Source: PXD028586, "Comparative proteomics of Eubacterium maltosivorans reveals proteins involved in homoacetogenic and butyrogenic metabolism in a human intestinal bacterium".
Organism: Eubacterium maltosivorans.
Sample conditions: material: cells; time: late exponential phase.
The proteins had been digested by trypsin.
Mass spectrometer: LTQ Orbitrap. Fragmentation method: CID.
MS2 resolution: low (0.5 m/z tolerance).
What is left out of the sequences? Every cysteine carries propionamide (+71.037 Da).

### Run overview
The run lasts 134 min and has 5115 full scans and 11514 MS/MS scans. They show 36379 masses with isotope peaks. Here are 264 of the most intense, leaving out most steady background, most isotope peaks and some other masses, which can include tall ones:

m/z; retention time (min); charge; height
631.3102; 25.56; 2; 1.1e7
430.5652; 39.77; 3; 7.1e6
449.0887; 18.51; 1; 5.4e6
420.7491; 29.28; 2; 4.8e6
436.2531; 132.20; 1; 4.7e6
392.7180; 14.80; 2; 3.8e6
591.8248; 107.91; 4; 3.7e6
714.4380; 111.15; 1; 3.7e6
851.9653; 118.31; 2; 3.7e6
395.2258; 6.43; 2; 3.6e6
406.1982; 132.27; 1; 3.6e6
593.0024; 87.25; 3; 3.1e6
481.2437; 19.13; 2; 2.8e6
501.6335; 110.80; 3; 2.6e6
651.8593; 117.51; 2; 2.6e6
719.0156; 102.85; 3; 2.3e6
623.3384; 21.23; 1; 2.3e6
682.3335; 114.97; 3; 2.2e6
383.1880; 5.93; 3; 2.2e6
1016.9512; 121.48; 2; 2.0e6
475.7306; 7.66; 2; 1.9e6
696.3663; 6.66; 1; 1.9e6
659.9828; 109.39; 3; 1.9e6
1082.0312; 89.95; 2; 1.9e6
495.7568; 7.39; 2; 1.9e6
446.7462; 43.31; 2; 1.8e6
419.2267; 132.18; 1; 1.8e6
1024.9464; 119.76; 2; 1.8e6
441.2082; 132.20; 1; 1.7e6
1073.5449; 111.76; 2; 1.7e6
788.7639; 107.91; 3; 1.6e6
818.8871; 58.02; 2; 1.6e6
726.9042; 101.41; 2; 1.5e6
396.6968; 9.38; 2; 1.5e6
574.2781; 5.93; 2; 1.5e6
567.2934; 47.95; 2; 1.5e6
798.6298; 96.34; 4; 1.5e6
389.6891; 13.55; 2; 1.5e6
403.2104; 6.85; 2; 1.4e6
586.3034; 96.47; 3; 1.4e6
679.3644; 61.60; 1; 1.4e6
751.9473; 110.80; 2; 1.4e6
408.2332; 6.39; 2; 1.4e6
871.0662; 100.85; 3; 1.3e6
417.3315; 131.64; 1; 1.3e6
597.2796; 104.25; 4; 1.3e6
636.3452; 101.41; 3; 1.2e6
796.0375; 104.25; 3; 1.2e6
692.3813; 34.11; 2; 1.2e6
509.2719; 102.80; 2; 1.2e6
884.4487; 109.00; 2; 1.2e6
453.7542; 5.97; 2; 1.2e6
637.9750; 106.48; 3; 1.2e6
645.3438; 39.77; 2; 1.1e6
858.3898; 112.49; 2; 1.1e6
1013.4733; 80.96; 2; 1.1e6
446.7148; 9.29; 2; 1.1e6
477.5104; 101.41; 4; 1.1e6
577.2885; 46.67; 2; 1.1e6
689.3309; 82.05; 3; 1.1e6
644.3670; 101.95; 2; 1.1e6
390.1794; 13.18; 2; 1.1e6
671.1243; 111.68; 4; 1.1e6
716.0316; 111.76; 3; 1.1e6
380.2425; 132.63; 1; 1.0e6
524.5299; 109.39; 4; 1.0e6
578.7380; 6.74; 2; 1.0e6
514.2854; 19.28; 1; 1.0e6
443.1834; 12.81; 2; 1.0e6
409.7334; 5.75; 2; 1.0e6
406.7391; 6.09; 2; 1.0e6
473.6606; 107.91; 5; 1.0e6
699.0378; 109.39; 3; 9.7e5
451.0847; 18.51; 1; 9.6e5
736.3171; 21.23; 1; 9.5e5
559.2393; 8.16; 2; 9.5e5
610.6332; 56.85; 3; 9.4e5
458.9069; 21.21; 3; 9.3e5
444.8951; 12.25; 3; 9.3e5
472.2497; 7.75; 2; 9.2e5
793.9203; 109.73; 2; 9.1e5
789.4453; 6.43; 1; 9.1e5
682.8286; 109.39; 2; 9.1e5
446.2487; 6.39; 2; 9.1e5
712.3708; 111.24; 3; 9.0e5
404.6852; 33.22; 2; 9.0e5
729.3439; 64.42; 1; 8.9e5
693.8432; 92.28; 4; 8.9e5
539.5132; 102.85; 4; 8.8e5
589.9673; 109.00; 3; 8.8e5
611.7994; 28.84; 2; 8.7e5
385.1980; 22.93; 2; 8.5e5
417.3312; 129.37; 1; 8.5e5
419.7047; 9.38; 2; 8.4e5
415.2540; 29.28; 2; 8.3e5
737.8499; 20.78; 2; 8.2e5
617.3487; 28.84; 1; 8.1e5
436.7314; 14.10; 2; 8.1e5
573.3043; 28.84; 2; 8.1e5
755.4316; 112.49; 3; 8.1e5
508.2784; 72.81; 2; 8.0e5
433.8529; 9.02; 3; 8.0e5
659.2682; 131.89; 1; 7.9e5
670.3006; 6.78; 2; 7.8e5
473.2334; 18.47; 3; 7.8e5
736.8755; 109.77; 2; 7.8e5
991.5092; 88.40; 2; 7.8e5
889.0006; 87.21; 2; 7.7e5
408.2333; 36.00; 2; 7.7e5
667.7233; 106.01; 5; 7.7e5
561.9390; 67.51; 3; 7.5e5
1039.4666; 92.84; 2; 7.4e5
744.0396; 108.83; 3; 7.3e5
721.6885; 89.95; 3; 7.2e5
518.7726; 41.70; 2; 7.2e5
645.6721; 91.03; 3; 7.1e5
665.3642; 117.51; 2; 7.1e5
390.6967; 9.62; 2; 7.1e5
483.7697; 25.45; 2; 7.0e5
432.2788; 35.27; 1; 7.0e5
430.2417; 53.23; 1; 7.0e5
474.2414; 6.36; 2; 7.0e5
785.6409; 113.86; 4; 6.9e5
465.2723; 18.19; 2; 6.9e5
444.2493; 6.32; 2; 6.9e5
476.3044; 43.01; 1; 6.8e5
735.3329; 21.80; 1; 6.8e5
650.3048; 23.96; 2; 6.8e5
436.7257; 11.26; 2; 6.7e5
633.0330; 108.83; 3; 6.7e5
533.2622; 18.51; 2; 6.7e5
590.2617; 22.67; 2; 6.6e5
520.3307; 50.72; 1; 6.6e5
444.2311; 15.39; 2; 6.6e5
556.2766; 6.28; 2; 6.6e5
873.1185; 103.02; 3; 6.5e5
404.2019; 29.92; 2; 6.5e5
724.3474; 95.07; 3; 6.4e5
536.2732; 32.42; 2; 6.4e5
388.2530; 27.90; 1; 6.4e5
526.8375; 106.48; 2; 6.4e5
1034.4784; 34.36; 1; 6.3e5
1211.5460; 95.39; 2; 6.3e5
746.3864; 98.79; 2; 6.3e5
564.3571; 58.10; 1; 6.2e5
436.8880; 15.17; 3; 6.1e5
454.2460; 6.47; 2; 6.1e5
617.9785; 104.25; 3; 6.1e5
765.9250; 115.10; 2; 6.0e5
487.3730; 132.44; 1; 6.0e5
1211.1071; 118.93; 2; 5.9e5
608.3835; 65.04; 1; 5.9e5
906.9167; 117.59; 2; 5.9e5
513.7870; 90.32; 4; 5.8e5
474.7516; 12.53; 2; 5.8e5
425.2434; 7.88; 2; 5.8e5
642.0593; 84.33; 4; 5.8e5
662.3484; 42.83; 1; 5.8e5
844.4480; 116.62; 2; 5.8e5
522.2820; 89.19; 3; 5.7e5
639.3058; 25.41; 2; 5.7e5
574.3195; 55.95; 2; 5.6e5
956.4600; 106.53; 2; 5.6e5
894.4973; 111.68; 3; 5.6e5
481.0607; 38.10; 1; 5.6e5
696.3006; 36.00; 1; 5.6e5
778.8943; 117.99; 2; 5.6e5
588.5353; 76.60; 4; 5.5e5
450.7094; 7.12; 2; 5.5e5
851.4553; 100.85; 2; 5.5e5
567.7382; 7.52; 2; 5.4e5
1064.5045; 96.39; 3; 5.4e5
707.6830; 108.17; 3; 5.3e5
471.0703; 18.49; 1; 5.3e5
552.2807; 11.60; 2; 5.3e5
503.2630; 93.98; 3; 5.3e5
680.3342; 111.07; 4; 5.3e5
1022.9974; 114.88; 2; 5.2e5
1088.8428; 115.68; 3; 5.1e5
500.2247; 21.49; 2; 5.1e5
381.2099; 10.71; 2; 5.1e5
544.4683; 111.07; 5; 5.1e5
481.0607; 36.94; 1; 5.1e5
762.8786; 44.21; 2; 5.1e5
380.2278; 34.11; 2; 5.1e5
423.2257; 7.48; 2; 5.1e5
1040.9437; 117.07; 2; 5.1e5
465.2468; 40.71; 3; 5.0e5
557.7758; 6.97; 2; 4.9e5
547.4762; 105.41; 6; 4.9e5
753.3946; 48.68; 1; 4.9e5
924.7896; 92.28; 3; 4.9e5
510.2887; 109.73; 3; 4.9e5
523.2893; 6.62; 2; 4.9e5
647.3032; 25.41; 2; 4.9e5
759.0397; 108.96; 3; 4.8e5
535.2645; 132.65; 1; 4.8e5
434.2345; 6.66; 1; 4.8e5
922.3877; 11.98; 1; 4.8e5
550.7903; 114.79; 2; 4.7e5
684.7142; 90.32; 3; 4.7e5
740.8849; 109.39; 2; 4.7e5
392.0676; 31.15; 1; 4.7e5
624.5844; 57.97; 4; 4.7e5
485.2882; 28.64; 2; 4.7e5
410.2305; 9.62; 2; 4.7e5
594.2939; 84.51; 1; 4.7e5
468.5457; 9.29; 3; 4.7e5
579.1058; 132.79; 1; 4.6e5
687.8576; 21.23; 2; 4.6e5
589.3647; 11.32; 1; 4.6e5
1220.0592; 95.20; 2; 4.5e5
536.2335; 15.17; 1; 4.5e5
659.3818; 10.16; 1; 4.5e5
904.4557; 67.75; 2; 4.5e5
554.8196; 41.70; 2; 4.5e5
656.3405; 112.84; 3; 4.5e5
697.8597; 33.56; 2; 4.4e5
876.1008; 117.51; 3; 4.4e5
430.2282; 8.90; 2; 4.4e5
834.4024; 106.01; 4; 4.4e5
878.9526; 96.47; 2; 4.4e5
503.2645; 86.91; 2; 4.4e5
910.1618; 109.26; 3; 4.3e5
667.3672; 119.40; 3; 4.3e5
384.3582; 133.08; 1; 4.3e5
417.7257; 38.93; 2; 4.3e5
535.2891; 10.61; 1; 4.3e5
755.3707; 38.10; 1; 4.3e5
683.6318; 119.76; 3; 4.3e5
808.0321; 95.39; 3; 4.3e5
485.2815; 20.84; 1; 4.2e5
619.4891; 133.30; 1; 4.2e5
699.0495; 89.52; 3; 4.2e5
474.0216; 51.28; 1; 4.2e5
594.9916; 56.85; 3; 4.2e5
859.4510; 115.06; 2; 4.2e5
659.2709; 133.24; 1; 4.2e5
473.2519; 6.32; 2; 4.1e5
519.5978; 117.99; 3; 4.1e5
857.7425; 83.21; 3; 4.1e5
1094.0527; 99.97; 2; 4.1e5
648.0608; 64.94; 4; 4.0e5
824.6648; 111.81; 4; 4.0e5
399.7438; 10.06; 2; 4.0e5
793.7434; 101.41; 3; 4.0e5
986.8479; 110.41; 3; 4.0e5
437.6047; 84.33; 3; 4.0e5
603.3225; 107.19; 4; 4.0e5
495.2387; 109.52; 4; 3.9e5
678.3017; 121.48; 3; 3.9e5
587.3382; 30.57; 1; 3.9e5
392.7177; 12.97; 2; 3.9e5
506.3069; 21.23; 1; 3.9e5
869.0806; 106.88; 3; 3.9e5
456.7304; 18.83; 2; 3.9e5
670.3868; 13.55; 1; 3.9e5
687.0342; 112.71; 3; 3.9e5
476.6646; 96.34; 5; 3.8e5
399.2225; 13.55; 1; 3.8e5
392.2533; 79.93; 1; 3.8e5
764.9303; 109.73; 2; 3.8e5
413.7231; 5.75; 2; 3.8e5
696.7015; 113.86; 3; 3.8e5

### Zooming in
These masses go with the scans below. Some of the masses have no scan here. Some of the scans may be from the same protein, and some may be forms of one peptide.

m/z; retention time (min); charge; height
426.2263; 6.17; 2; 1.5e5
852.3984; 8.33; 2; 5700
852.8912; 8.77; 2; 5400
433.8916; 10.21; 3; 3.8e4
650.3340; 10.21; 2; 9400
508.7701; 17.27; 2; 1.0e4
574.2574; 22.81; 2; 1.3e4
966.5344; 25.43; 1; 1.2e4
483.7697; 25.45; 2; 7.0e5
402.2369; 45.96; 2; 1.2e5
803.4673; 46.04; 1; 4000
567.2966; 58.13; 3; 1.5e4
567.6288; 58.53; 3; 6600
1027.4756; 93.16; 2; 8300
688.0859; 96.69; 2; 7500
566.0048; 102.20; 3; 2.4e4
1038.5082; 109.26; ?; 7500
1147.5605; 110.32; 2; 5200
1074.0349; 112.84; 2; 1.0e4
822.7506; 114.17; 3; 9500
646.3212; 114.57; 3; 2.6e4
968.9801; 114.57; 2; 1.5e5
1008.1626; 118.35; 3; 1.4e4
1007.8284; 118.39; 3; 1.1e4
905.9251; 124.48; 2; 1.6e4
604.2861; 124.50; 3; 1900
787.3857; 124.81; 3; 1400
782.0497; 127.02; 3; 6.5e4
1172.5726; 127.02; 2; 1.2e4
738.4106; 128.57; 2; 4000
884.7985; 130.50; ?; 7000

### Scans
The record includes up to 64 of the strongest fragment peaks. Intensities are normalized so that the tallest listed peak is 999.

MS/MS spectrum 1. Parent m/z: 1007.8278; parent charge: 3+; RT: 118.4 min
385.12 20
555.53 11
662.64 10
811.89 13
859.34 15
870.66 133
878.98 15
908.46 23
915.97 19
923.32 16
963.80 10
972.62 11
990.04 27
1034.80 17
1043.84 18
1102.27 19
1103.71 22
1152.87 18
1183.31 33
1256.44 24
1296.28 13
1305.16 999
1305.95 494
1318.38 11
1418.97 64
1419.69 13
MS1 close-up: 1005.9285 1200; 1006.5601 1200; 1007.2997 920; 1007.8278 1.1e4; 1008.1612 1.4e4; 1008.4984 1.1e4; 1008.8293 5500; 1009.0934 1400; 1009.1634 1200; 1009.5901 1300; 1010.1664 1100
Fragment matches: y10 (1103.71) | y21 2+ (1183.31) | y23 2+ (1305.16) | y24 3+ (908.46) | b12 (1418.97) | y8-NH3 or y23 3+ (870.66)
Best candidate: ALDIPFYDQELIDEGAKESGINPEMVK (90%)

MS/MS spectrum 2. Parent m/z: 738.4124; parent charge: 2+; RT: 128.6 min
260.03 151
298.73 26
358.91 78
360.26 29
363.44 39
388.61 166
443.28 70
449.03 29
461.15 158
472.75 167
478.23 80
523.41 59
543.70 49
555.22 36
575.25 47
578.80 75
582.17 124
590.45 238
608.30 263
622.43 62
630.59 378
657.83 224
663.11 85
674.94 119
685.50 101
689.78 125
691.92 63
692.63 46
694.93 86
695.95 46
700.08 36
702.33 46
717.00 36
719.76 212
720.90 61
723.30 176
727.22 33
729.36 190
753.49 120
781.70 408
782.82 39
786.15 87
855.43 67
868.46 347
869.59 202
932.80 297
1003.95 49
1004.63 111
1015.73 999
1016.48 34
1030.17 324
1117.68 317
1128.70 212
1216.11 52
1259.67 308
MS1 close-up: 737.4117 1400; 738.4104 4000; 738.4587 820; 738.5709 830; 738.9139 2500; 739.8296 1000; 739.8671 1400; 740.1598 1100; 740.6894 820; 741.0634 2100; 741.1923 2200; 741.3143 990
Fragment matches: y2 (260.03) | y7 (753.49) | y8 (868.46) | y9 (1015.73) | y10 (1128.70) | y11 (1259.67) | y11 2+ (630.59) | b4 (461.15) | b5 (608.30) | b6 (723.30) | b9 (1004.63) | b10 (1117.68) | b4-H2O (443.28) | b5-H2O (590.45) | parent-H2O 2+ (729.36) | y8 13C (869.59)
Best candidate: TDMLFDPLALVIK (99%)

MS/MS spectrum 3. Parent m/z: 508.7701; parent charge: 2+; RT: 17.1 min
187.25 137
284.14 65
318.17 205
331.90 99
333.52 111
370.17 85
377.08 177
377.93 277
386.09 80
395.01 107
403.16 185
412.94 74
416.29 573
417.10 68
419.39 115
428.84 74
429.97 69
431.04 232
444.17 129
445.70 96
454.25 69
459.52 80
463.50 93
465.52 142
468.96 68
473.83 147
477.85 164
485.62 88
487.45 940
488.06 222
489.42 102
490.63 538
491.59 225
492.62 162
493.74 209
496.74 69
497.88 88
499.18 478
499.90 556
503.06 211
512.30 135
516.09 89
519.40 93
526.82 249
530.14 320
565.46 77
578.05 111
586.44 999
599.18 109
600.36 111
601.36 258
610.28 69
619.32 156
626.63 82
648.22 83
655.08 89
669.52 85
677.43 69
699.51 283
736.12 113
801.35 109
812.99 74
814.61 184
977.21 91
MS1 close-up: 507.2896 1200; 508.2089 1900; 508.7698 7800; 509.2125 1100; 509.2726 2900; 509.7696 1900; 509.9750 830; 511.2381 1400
Fragment matches: y4 (416.29) | y5 (487.45) | y6 (586.44) | y7 (699.51) | y8 (814.61) | b3 (318.17) | b5 (530.14) | b6 (601.36) | b5-H2O (512.30) | parent-H2O 2+ (499.90) | y4 13C (417.10)
Best candidate: TTDIVAPGSR (99%)

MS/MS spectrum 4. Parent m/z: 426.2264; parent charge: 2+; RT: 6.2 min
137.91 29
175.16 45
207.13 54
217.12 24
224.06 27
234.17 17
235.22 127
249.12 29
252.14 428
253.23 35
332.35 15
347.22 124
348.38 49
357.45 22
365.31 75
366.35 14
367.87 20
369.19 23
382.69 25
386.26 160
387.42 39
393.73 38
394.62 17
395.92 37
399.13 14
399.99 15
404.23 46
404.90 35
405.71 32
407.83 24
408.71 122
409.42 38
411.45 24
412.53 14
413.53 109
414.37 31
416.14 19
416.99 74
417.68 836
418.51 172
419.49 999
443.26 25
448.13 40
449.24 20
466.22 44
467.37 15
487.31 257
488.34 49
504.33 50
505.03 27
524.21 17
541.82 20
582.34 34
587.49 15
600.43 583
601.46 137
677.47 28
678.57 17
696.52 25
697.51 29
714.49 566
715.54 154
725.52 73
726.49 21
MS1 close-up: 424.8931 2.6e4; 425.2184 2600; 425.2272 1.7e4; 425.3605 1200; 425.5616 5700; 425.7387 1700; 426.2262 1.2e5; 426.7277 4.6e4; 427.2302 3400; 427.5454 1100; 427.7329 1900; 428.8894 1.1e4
Fragment matches: y1 (175.16) | y3 (386.26) | y4 (487.31) | y5 (600.43) | y6 (714.49) | b2 (252.14) | b3 (365.31) | b4 (466.22) | b6 (677.47) | y3-NH3 (369.19) | y5-H2O (582.34) | y6-H2O (696.52) | b2-H2O (234.17) | b3-H2O (347.22) | a2 (224.06) | b2-NH3 or y4-H2O 2+ (235.22) | parent-H2O 2+ (417.68) | b3 13C (366.35) | y3 13C (387.42) | b4 13C (467.37) | y4 13C (488.34) | y5 13C (601.46) | y6 13C (715.54)
Best candidate: HNLTPNR (99%)

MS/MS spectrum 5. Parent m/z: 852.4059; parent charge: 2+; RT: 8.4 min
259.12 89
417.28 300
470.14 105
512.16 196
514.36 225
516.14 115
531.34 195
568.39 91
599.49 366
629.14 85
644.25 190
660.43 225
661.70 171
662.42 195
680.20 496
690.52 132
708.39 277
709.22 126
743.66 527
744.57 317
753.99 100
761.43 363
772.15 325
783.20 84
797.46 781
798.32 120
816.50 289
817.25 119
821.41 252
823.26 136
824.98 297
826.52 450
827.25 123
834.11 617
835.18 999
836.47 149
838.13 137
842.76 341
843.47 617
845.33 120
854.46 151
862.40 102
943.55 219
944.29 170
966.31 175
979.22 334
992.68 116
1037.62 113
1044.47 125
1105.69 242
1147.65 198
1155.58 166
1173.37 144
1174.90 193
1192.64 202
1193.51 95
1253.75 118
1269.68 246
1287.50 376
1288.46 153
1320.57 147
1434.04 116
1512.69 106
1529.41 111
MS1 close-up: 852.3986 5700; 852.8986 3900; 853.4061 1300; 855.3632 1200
Fragment matches: y4 (417.28) | y5 (531.34) | y6 (660.43) | y7 (761.43) | y8 (862.40) | y10 (1105.69) | y11 (1192.64) | y12 (1320.57) | y15 2+ (817.25) | b6 (599.49) | b9 (943.55) | b10 (1044.47) | y5-NH3 (514.36) | b11-H2O (1155.58) | b12-H2O (1269.68) | b15-NH3 (1512.69) | parent-H2O 2+ (843.47) | y11 13C (1193.51)
Best candidate: AAQIQSNETTENGGQR (90%)

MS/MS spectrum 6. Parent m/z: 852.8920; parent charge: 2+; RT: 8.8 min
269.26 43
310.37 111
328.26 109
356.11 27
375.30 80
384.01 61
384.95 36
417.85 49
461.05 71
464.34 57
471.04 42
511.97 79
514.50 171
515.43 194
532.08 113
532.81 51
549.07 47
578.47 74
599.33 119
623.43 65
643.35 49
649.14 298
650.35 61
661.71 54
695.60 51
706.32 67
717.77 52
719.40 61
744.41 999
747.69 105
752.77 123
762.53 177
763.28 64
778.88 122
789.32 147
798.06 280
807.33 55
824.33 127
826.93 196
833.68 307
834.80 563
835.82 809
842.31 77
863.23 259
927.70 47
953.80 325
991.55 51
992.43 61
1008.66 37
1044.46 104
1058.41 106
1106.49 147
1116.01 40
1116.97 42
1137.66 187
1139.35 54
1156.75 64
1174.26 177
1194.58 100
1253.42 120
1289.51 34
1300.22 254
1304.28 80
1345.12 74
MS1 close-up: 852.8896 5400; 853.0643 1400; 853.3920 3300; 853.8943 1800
Fragment matches: y5 (532.08) | y7 (762.53) | y8 (863.23) | y9 (992.43) | y10 (1106.49) | y13 2+ (717.77) | b6 (599.33) | b8 (842.31) | b10 (1044.46) | y6-H2O (643.35) | y7-H2O (744.41) | b8-H2O (824.33) | a4 (356.11)
Best candidate: AAQIQSNETTEN(+0.98)GGQR (60%); else AAQIQSNETTENGGQ(+0.98)R (35%)

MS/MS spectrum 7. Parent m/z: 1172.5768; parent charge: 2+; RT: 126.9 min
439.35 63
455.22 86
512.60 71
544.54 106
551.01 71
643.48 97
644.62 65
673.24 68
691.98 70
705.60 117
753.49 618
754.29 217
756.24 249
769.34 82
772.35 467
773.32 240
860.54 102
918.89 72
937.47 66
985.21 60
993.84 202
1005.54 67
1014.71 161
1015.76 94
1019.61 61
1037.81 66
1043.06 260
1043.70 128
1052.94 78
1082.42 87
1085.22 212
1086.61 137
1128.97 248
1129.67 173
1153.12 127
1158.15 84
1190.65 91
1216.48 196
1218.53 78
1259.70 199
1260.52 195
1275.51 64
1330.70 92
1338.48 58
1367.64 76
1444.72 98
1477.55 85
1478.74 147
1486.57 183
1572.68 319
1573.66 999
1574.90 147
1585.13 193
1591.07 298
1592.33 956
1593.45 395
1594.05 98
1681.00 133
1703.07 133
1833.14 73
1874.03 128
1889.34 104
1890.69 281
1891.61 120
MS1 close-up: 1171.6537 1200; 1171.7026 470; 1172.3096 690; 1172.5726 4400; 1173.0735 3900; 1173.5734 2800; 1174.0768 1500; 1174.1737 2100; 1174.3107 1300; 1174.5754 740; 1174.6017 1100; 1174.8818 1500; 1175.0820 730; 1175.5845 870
Fragment matches: y7 (753.49) | y11 (1259.70) | y14 (1572.68) | y16 (1833.14) | b4 (455.22) | b7 (772.35) | b10 (1085.22) | b11 (1216.48) | b19 2+ (1043.06) | b14-H2O (1573.66) | b7 13C (773.32) | y11 13C (1260.52)
Best candidate: GMEHGMEPTDMLFDPLALVIK (99%)

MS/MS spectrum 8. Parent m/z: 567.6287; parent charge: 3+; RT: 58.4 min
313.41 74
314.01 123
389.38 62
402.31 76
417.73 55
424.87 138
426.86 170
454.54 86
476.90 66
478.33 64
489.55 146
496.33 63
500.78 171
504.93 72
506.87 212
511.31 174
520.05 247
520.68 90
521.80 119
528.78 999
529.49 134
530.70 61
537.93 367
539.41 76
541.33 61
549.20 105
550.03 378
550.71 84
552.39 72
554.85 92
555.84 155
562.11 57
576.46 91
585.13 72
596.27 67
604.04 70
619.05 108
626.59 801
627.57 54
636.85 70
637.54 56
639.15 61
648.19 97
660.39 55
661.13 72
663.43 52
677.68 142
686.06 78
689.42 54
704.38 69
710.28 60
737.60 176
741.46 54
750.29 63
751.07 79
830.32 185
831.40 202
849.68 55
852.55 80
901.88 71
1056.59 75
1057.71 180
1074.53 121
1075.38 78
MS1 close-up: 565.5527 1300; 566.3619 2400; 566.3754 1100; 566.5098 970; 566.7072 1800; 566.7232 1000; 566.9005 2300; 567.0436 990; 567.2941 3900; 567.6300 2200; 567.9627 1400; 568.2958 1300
Fragment matches: y4 (529.49) | y5 (626.59) | y5 2+ (314.01) | y7 (852.55) | y7 2+ (426.86) | y9 2+ (562.11) | y12 3+ (500.78) | b7 2+ (424.87) | b9 (1074.53) | b9 2+ (537.93) | y6-H2O (737.60) | b9-H2O (1056.59) | b9-H2O 2+ (528.78) | y5 13C (627.57) | b9 13C (1075.38)
Best candidate: EAFETRNPEPILQR isolated at M+1 (80%); else EAFETRN(+0.98)PEPILQR (5%)

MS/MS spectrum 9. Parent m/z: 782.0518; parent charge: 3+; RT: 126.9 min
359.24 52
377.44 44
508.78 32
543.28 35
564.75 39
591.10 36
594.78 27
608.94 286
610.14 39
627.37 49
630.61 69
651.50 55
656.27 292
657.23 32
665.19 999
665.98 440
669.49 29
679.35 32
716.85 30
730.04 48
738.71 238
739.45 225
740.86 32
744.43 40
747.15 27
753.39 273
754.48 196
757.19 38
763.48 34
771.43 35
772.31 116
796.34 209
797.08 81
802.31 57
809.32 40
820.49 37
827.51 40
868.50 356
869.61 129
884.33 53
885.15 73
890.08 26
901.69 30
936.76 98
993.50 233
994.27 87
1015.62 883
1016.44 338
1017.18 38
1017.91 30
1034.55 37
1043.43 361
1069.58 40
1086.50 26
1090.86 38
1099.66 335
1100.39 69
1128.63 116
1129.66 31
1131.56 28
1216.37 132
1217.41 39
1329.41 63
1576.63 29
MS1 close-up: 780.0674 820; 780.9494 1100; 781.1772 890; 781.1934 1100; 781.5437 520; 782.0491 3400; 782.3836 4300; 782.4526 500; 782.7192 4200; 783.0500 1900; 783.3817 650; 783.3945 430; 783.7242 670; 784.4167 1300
The same neutral mass as scan 7, in a different charge state and at about the same time. The peaks in common include that scan's b7, b11, b19 2+ and y7.
Fragment matches: y3 (359.24) | y7 (753.39) | y8 (868.50) | y9 (1015.62) | y10 (1128.63) | y10 2+ (564.75) | y11 2+ (630.61) | b7 (772.31) | b11 (1216.37) | b11 2+ (608.94) | b12 (1329.41) | b12 2+ (665.19) | b14 2+ (796.34) | b18 2+ (993.50) | b19 2+ (1043.43) | b20 2+ (1099.66) | y6 or b12-H2O 2+ (656.27) | b13 2+ or y13 2+ (738.71) | b17 2+ or y17-H2O 2+ (936.76) | y8 13C (869.61) | y9 13C (1016.44) | y10 13C (1129.66) | b11 13C (1217.41)
Best candidate: GMEHGMEPTDMLFDPLALVIK (99%)

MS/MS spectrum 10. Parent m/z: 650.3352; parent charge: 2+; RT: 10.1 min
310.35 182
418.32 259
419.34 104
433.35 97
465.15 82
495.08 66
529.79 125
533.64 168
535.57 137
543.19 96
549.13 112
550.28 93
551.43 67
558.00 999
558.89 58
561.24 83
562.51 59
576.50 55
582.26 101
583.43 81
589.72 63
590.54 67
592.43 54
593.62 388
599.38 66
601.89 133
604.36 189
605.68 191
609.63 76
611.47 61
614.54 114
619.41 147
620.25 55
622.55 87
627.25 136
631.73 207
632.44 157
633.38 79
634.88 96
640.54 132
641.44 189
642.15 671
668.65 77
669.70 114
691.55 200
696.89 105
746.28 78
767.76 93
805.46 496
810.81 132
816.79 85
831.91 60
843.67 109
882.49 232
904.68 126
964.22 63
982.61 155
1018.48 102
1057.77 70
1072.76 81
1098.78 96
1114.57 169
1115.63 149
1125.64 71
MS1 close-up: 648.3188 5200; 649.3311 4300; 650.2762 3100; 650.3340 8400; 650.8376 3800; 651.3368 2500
Fragment matches: y4 (418.32) | y6 (604.36) | y7 (691.55) | y8 (805.46) | y9 (904.68) | y11 (1114.57) | y11 2+ (558.00) | b6 (609.63) | b9 (882.49) | b12 (1125.64) | b6-NH3 (592.43) | a7 (668.65) | parent-H2O 2+ (641.44) | y11 13C (1115.63)
Best candidate: GKPLVNSADAGDR (99%)

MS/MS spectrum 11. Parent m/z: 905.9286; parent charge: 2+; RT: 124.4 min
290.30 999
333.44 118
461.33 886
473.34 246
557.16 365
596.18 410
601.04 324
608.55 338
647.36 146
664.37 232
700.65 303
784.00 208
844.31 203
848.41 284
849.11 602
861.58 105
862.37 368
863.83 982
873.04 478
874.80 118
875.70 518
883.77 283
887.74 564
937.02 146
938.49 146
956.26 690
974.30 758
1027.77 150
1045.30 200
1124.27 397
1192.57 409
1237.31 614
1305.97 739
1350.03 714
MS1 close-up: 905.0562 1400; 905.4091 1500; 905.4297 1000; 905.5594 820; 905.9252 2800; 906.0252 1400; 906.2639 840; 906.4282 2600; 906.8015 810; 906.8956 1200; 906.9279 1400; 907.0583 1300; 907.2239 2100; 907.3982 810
Fragment matches: y2 (290.30) | y4 (461.33) | y8 (873.04) | y9 (974.30) | y10 (1045.30) | y11 (1192.57) | y16 2+ (848.41) | b9 (938.49) | b11 (1124.27) | b12 (1237.31) | b6-H2O (601.04)
Best candidate: DMMGAIFATDALLGNDR (99%)

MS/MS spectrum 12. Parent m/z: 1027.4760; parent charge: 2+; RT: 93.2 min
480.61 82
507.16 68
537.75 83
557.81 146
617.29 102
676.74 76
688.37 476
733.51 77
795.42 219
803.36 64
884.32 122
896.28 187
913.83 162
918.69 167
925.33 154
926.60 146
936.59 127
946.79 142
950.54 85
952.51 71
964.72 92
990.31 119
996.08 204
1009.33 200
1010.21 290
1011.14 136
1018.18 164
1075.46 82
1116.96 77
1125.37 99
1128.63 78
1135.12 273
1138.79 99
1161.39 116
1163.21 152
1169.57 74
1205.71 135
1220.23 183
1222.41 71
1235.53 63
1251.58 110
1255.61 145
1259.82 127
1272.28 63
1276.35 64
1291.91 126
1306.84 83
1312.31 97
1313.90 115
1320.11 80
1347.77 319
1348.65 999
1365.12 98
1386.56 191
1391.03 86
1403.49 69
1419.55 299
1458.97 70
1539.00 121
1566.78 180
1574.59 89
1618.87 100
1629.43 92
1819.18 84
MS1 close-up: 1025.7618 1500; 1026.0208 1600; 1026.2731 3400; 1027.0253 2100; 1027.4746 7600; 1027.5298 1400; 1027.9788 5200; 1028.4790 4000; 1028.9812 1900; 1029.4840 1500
Fragment matches: y7 (795.42) | y11 (1251.58) | y12 (1348.65) | y13 (1419.55) | y14 (1566.78) | b8 (803.36) | b12 (1259.82) | b15 (1574.59) | b6-H2O (617.29) | b7-H2O (688.37)
Best candidate: LTDGTFAPLNNDAEDSFAR (90%)

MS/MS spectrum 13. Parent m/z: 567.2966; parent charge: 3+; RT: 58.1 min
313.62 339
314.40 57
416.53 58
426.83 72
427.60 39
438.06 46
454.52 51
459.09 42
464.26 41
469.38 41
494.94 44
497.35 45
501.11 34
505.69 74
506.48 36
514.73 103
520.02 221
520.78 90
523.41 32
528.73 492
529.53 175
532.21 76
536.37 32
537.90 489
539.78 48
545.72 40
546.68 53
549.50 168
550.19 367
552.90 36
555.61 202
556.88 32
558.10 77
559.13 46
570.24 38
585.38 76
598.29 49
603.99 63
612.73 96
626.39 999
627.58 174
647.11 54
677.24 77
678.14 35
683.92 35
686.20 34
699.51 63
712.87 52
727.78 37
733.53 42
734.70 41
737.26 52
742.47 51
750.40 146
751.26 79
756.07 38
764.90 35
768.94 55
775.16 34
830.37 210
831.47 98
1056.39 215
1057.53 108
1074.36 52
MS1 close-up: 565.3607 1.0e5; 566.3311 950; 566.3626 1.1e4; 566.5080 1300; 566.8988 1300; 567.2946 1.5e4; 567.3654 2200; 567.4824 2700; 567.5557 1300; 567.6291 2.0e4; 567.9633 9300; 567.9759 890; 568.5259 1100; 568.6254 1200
Fragment matches: y5 (626.39) | y5 2+ (313.62) | y7 2+ (426.83) | y10 2+ (612.73) | y12 2+ (750.40) | b9 (1074.36) | b9 2+ (537.90) | b12 2+ (699.51) | b7-H2O (830.37) | b9-H2O (1056.39) | b9-H2O 2+ (528.73) | a5 (550.19) | y5 13C (627.58) | b7-H2O 13C (831.47) | b9-H2O 13C (1057.53)
Best candidate: EAFETRNPEPILQR (99%)

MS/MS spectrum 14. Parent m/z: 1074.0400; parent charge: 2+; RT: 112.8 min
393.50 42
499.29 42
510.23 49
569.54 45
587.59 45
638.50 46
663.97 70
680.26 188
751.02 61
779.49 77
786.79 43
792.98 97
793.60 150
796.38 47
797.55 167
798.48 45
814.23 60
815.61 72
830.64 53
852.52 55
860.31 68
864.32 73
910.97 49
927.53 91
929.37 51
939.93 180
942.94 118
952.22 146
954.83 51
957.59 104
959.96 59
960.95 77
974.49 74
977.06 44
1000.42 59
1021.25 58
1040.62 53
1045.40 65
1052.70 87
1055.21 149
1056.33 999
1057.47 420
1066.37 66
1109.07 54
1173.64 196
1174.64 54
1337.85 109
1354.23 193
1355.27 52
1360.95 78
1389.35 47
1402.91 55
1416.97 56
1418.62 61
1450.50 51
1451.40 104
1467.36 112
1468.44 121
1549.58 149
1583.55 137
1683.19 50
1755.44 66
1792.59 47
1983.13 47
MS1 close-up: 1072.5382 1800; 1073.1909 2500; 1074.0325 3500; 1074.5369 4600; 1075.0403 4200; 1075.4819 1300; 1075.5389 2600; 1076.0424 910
Fragment matches: y6 (680.26) | y8 (864.32) | y11 (1173.64) | y14 (1549.58) | y16 (1792.59) | y17 2+ (960.95) | b7 (860.31) | b8 (974.49) | b9-NH3 (1056.33) | a9 (1045.40) | b9-NH3 13C (1057.47) | y11 13C (1174.64)
Best candidate: LLQENFDNVPLALDTAN(+0.98)MK (85%)

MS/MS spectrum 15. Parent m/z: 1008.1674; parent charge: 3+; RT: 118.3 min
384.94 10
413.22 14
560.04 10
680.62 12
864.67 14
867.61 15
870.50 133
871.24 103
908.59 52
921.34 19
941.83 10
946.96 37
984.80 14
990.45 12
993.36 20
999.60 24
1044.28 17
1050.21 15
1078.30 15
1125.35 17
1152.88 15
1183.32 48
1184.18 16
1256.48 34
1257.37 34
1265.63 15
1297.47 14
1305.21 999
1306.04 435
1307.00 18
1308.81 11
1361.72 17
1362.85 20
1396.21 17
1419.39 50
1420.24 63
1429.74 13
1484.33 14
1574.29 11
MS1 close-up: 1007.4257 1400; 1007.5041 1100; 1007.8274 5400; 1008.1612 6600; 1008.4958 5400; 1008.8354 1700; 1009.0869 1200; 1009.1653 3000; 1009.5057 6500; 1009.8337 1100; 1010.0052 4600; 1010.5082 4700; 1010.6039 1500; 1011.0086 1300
Fragment matches: y21 2+ (1183.32) | y22 2+ (1256.48) | y23 2+ (1305.21) | y25 2+ (1419.39) | y8-NH3 or y23 3+ (870.50)
Best candidate: ALDIPFYDQELIDEGAKESGINPEMVK isolated at M+1 (90%)

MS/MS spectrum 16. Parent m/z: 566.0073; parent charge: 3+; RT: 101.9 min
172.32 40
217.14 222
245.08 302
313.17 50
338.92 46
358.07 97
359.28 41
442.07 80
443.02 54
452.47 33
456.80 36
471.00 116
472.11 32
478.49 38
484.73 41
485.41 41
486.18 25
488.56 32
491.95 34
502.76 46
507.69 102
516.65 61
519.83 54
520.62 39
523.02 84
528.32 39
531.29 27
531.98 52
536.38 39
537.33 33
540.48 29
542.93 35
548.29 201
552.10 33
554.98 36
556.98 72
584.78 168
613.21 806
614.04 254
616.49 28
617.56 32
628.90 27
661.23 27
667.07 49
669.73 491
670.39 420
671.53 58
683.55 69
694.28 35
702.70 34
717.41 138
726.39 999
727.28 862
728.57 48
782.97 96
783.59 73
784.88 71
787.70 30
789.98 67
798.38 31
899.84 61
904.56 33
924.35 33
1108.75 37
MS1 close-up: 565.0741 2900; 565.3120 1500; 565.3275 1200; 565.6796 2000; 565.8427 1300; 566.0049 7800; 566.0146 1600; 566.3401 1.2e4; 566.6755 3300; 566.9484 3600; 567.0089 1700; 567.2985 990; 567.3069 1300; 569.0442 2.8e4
Fragment matches: y4 (442.07) | y8 (798.38) | y11 2+ (584.78) | y12 2+ (613.21) | y13 2+ (669.73) | y14 2+ (726.39) | y15 2+ (782.97) | b2 (245.08) | b3 (358.07) | b4 (471.00) | b5 (528.32) | b9 2+ (507.69) | a2 (217.14) | b4 13C (472.11)
Best candidate: MIIIGEKLN(+0.98)GAIPVVK (95%)

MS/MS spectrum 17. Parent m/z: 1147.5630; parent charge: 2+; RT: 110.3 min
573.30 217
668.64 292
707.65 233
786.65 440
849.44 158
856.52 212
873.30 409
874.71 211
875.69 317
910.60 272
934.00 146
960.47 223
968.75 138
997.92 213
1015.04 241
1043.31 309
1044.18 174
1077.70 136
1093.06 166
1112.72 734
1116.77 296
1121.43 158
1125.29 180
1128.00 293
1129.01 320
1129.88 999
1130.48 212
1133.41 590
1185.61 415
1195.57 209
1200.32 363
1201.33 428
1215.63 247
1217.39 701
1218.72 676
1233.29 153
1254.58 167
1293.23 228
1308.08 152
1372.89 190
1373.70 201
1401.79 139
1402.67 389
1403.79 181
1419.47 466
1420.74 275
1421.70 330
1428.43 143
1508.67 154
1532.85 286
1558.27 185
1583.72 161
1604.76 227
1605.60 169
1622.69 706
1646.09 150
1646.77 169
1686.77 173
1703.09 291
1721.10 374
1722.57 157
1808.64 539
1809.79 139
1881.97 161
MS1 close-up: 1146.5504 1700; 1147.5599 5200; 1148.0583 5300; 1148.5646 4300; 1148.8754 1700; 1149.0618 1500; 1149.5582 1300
Fragment matches: y6 (573.30) | y9 (873.30) | y11 (1043.31) | y12 (1217.39) | y14 (1419.47) | y15 (1532.85) | b10 (1077.70) | b13 (1421.70) | b14 (1508.67) | b15 (1622.69) | b17 (1808.64) | b15-H2O (1604.76) | y11 13C (1044.18) | b15-H2O 13C (1605.60) | b17 13C (1809.79)
Best candidate: MITDMGLLTTCGLSNVSNGAPK (99%)

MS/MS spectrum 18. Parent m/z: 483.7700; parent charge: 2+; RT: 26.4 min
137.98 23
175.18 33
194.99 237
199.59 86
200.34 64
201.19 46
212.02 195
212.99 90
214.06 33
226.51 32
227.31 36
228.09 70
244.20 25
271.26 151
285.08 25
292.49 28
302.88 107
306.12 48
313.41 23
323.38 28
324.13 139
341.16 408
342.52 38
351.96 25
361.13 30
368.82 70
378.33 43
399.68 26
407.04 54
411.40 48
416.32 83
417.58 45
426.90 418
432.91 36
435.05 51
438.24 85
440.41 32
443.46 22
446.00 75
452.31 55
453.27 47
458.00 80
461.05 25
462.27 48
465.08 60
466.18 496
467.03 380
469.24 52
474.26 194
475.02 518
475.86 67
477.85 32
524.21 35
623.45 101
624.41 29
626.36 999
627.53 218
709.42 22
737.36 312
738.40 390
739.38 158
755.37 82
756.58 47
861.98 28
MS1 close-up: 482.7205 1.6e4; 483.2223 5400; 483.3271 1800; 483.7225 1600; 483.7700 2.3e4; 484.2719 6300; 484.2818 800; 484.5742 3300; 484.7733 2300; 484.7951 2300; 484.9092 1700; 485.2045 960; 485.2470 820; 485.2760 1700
Compared with scan 13, the neutral mass is about 733.34 Da lighter. Recurring here: scan 13's y5 and y7 2+. Shifted by that mass: scan 13's b9 to 341.16 (b3 here).
Fragment matches: y1 (175.18) | y2 (302.88) | y3 (416.32) | y5 (626.36) | y6 (755.37) | y7 2+ (426.90) | b2 (212.02) | b3 (341.16) | b4 (438.24) | y2-H2O (285.08) | b2-NH3 (194.99) | b3-NH3 (324.13) | parent-H2O 2+ (475.02) | y5 13C (627.53)
Best candidate: NPEPILQR (99%)

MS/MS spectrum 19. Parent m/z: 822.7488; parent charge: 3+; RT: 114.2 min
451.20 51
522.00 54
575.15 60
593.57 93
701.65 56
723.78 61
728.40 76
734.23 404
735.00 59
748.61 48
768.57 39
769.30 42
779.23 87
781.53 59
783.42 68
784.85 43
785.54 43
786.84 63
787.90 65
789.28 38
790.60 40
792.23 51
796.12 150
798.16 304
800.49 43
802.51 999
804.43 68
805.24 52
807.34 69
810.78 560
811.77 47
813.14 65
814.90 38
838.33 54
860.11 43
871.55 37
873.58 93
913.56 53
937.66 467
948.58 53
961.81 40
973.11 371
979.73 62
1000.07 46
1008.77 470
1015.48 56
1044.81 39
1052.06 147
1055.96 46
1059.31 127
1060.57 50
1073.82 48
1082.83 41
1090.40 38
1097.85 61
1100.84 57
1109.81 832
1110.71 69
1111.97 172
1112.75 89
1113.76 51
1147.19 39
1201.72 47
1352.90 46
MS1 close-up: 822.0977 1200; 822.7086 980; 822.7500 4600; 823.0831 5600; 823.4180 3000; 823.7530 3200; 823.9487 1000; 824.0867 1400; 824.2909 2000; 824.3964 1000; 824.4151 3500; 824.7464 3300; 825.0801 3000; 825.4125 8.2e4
Fragment matches: y7 (798.16) | y8 (913.56) | y15 2+ (873.58) | y17 2+ (937.66) | y18 2+ (973.11) | y19 2+ (1008.77) | y20 2+ (1059.31) | y21 2+ (1109.81) | b4 (451.20) | b6 (593.57) | b21 2+ (1111.97)
Best candidate: TFTTAAGAALDYLEKDPETNIPK (99%)

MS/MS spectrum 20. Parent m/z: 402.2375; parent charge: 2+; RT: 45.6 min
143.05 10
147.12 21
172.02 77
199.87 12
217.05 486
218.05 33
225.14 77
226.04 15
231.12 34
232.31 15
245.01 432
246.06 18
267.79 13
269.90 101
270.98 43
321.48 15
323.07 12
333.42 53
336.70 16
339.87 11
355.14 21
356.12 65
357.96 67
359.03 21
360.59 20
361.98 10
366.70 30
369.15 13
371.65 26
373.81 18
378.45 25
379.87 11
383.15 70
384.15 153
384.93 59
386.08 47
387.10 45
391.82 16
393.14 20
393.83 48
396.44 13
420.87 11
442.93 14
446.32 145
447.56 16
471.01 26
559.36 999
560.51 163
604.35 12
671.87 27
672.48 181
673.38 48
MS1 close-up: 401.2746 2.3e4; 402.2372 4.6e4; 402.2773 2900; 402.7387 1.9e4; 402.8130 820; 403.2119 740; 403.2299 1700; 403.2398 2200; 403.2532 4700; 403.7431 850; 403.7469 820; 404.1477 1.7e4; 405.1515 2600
Fragment matches: y1 (147.12) | y4 (446.32) | y5 (559.36) | y6 (672.48) | b2 (245.01) | a2 (217.05) | y5 13C (560.51) | y6 13C (673.38)
Best candidate: MIIIGEK (98%)

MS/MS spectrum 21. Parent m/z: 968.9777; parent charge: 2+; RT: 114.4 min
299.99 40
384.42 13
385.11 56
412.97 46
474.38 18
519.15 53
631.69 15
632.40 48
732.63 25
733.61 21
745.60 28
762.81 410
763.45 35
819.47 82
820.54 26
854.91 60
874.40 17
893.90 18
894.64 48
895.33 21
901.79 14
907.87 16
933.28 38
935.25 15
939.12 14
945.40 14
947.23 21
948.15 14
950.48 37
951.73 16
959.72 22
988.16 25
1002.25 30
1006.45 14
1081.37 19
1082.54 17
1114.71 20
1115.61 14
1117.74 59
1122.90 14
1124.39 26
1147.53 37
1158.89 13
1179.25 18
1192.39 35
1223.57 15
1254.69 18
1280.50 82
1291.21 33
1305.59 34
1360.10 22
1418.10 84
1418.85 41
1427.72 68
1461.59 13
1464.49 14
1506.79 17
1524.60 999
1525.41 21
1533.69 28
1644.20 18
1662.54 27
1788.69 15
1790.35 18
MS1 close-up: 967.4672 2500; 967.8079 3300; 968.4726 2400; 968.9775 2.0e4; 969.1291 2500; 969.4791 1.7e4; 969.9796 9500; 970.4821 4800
Fragment matches: y5 (519.15) | y6 (632.40) | y9 (1002.25) | y11 (1280.50) | y12 (1427.72) | y13 (1524.60) | y13 2+ (762.81) | y14 2+ (819.47) | y16 2+ (933.28) | b3 (299.99) | b4 (412.97) | b10 (1192.39) | b11 (1305.59) | b12 (1418.85) | b13 (1533.69) | b14 (1662.54) | a4 (385.11) | y13 13C (1525.41)
Best candidate: ALDIPFYDQELIDEGAK (99%)

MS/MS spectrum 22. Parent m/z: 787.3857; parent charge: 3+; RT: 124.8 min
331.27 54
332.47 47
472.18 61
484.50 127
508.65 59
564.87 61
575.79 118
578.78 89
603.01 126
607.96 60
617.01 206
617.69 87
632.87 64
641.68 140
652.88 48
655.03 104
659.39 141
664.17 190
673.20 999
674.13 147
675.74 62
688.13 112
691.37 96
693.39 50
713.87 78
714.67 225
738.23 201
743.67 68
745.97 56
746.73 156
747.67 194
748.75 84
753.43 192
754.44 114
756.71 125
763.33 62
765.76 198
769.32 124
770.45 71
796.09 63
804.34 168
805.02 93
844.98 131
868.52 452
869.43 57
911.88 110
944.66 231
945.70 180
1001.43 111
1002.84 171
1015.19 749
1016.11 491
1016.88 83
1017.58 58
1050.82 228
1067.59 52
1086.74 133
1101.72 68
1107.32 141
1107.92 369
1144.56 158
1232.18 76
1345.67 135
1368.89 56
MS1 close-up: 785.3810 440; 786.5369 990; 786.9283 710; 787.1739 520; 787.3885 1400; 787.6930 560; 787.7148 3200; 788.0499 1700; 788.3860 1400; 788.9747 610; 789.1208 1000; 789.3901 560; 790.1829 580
Relative to scan 9, the neutral mass is about 16.00 Da heavier. Shared peaks include scan 9's y7, y8 and y10 2+. Moved by the same mass, divided by the ion's charge: scan 9's b11 2+ to 617.01, b12 to 1345.67, b12 2+ to 673.20, b14 2+ to 804.34, b18 2+ to 1001.43.
Fragment matches: y7 (753.43) | y8 (868.52) | y9 2+ (508.65) | y10 2+ (564.87) | y12 2+ (688.13) | y19 2+ (1086.74) | b6 (659.39) | b11 2+ (617.01) | b12 (1345.67) | b12 2+ (673.20) | b13 2+ (746.73) | b14 2+ (804.34) | b18 2+ (1001.43) | b20 2+ (1107.92) | b11-H2O 2+ (607.96) | y17-H2O 2+ or b17 2+ (944.66) | y7 13C (754.44) | y8 13C (869.43)
Best candidate: GMEHGM(+15.99)EPTDMLFDPLALVIK (50%); else GM(+15.99)EHGMEPTDMLFDPLALVIK (45%)

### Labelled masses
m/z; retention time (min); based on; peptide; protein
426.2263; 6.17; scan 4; HNLTPNR; Methyltetrahydrofolate cobalamin methyltransferase (A0A4P9C8U9)
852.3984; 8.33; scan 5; AAQIQSNETTENGGQR; Peptidase S8/S53 domain-containing protein (A0A4P9C8S4)
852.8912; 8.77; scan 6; AAQIQSNETTEN(+0.98)GGQR (site uncertain); Peptidase S8/S53 domain-containing protein (A0A4P9C8S4)
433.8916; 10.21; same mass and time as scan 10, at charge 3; GKPLVNSADAGDR; Carbon monoxide dehydrogenase (A0A4P9CCA5)
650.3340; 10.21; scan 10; GKPLVNSADAGDR; Carbon monoxide dehydrogenase (A0A4P9CCA5)
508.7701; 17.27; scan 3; TTDIVAPGSR; Peptidase S8/S53 domain-containing protein (A0A4P9C8S4)
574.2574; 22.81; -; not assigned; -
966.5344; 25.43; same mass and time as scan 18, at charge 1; NPEPILQR; Carbon monoxide dehydrogenase (A0A4P9CCA5)
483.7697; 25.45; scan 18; NPEPILQR; Carbon monoxide dehydrogenase (A0A4P9CCA5)
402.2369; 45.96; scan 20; MIIIGEK; Methyltetrahydrofolate cobalamin methyltransferase (A0A4P9C8U9)
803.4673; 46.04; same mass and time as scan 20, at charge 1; MIIIGEK; Methyltetrahydrofolate cobalamin methyltransferase (A0A4P9C8U9)
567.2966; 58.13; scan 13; EAFETRNPEPILQR; Carbon monoxide dehydrogenase (A0A4P9CCA5)
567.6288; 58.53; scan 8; EAFETRNPEPILQR isolated at M+1 (uncertain); Carbon monoxide dehydrogenase (A0A4P9CCA5)
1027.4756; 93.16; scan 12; LTDGTFAPLNNDAEDSFAR; Peptidase S8/S53 domain-containing protein (A0A4P9C8S4)
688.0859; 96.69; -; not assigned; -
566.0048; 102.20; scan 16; MIIIGEKLN(+0.98)GAIPVVK; Methyltetrahydrofolate cobalamin methyltransferase (A0A4P9C8U9)
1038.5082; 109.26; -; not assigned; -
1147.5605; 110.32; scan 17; MITDMGLLTTCGLSNVSNGAPK; Carbon monoxide dehydrogenase (A0A4P9CCA5)
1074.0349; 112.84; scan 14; LLQENFDNVPLALDTAN(+0.98)MK; Carbon monoxide dehydrogenase (A0A4P9CCA5)
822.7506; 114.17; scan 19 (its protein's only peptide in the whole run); TFTTAAGAALDYLEKDPETNIPK; Radical SAM protein (A0A4P9C6Y1) (rests on one peptide)
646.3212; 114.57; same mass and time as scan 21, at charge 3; ALDIPFYDQELIDEGAK; Cytidylate kinase-like family protein (A0A2A5T8T4)
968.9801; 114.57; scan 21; ALDIPFYDQELIDEGAK; Cytidylate kinase-like family protein (A0A2A5T8T4)
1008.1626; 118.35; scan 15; ALDIPFYDQELIDEGAKESGINPEMVK isolated at M+1; Cytidylate kinase-like family protein (A0A2A5T8T4)
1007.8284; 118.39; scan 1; ALDIPFYDQELIDEGAKESGINPEMVK; Cytidylate kinase-like family protein (A0A2A5T8T4)
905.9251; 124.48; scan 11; DMMGAIFATDALLGNDR; Methyltetrahydrofolate cobalamin methyltransferase (A0A4P9C8U9)
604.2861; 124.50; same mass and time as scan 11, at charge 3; DMMGAIFATDALLGNDR; Methyltetrahydrofolate cobalamin methyltransferase (A0A4P9C8U9)
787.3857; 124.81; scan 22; GMEHGM(+15.99)EPTDMLFDPLALVIK (site uncertain); Carbon monoxide dehydrogenase (A0A4P9CCA5)
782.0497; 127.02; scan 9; GMEHGMEPTDMLFDPLALVIK; Carbon monoxide dehydrogenase (A0A4P9CCA5)
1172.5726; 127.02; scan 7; GMEHGMEPTDMLFDPLALVIK; Carbon monoxide dehydrogenase (A0A4P9CCA5)
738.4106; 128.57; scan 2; TDMLFDPLALVIK; Carbon monoxide dehydrogenase (A0A4P9CCA5)
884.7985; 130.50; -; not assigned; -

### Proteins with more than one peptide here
- Scans 1, 15 and 21: 2 peptides of Cytidylate kinase-like family protein (CPZ25_005995, A0A2A5T8T4). These scans cover residues 27-53 of its 213 residues.
- Scans 2, 7, 8, 9, 10, 13, 14, 17, 18 and 22: 7 peptides of Carbon monoxide dehydrogenase (CPZ25_018700, A0A4P9CCA5). These scans cover residues 20-33, 66-84, 98-110, 151-171 and 186-207 of its 261 residues.
- Scans 3, 5, 6 and 12: 3 peptides of Peptidase S8/S53 domain-containing protein (CPZ25_011795, A0A4P9C8S4). These scans cover residues 406-415, 529-547 and 713-728 of its 1115 residues.
- Scans 4, 11, 16 and 20: 4 peptides of Methyltetrahydrofolate cobalamin methyltransferase (CPZ25_011950, A0A4P9C8U9). These scans cover residues 1-16, 152-158 and 235-251 of its 271 residues.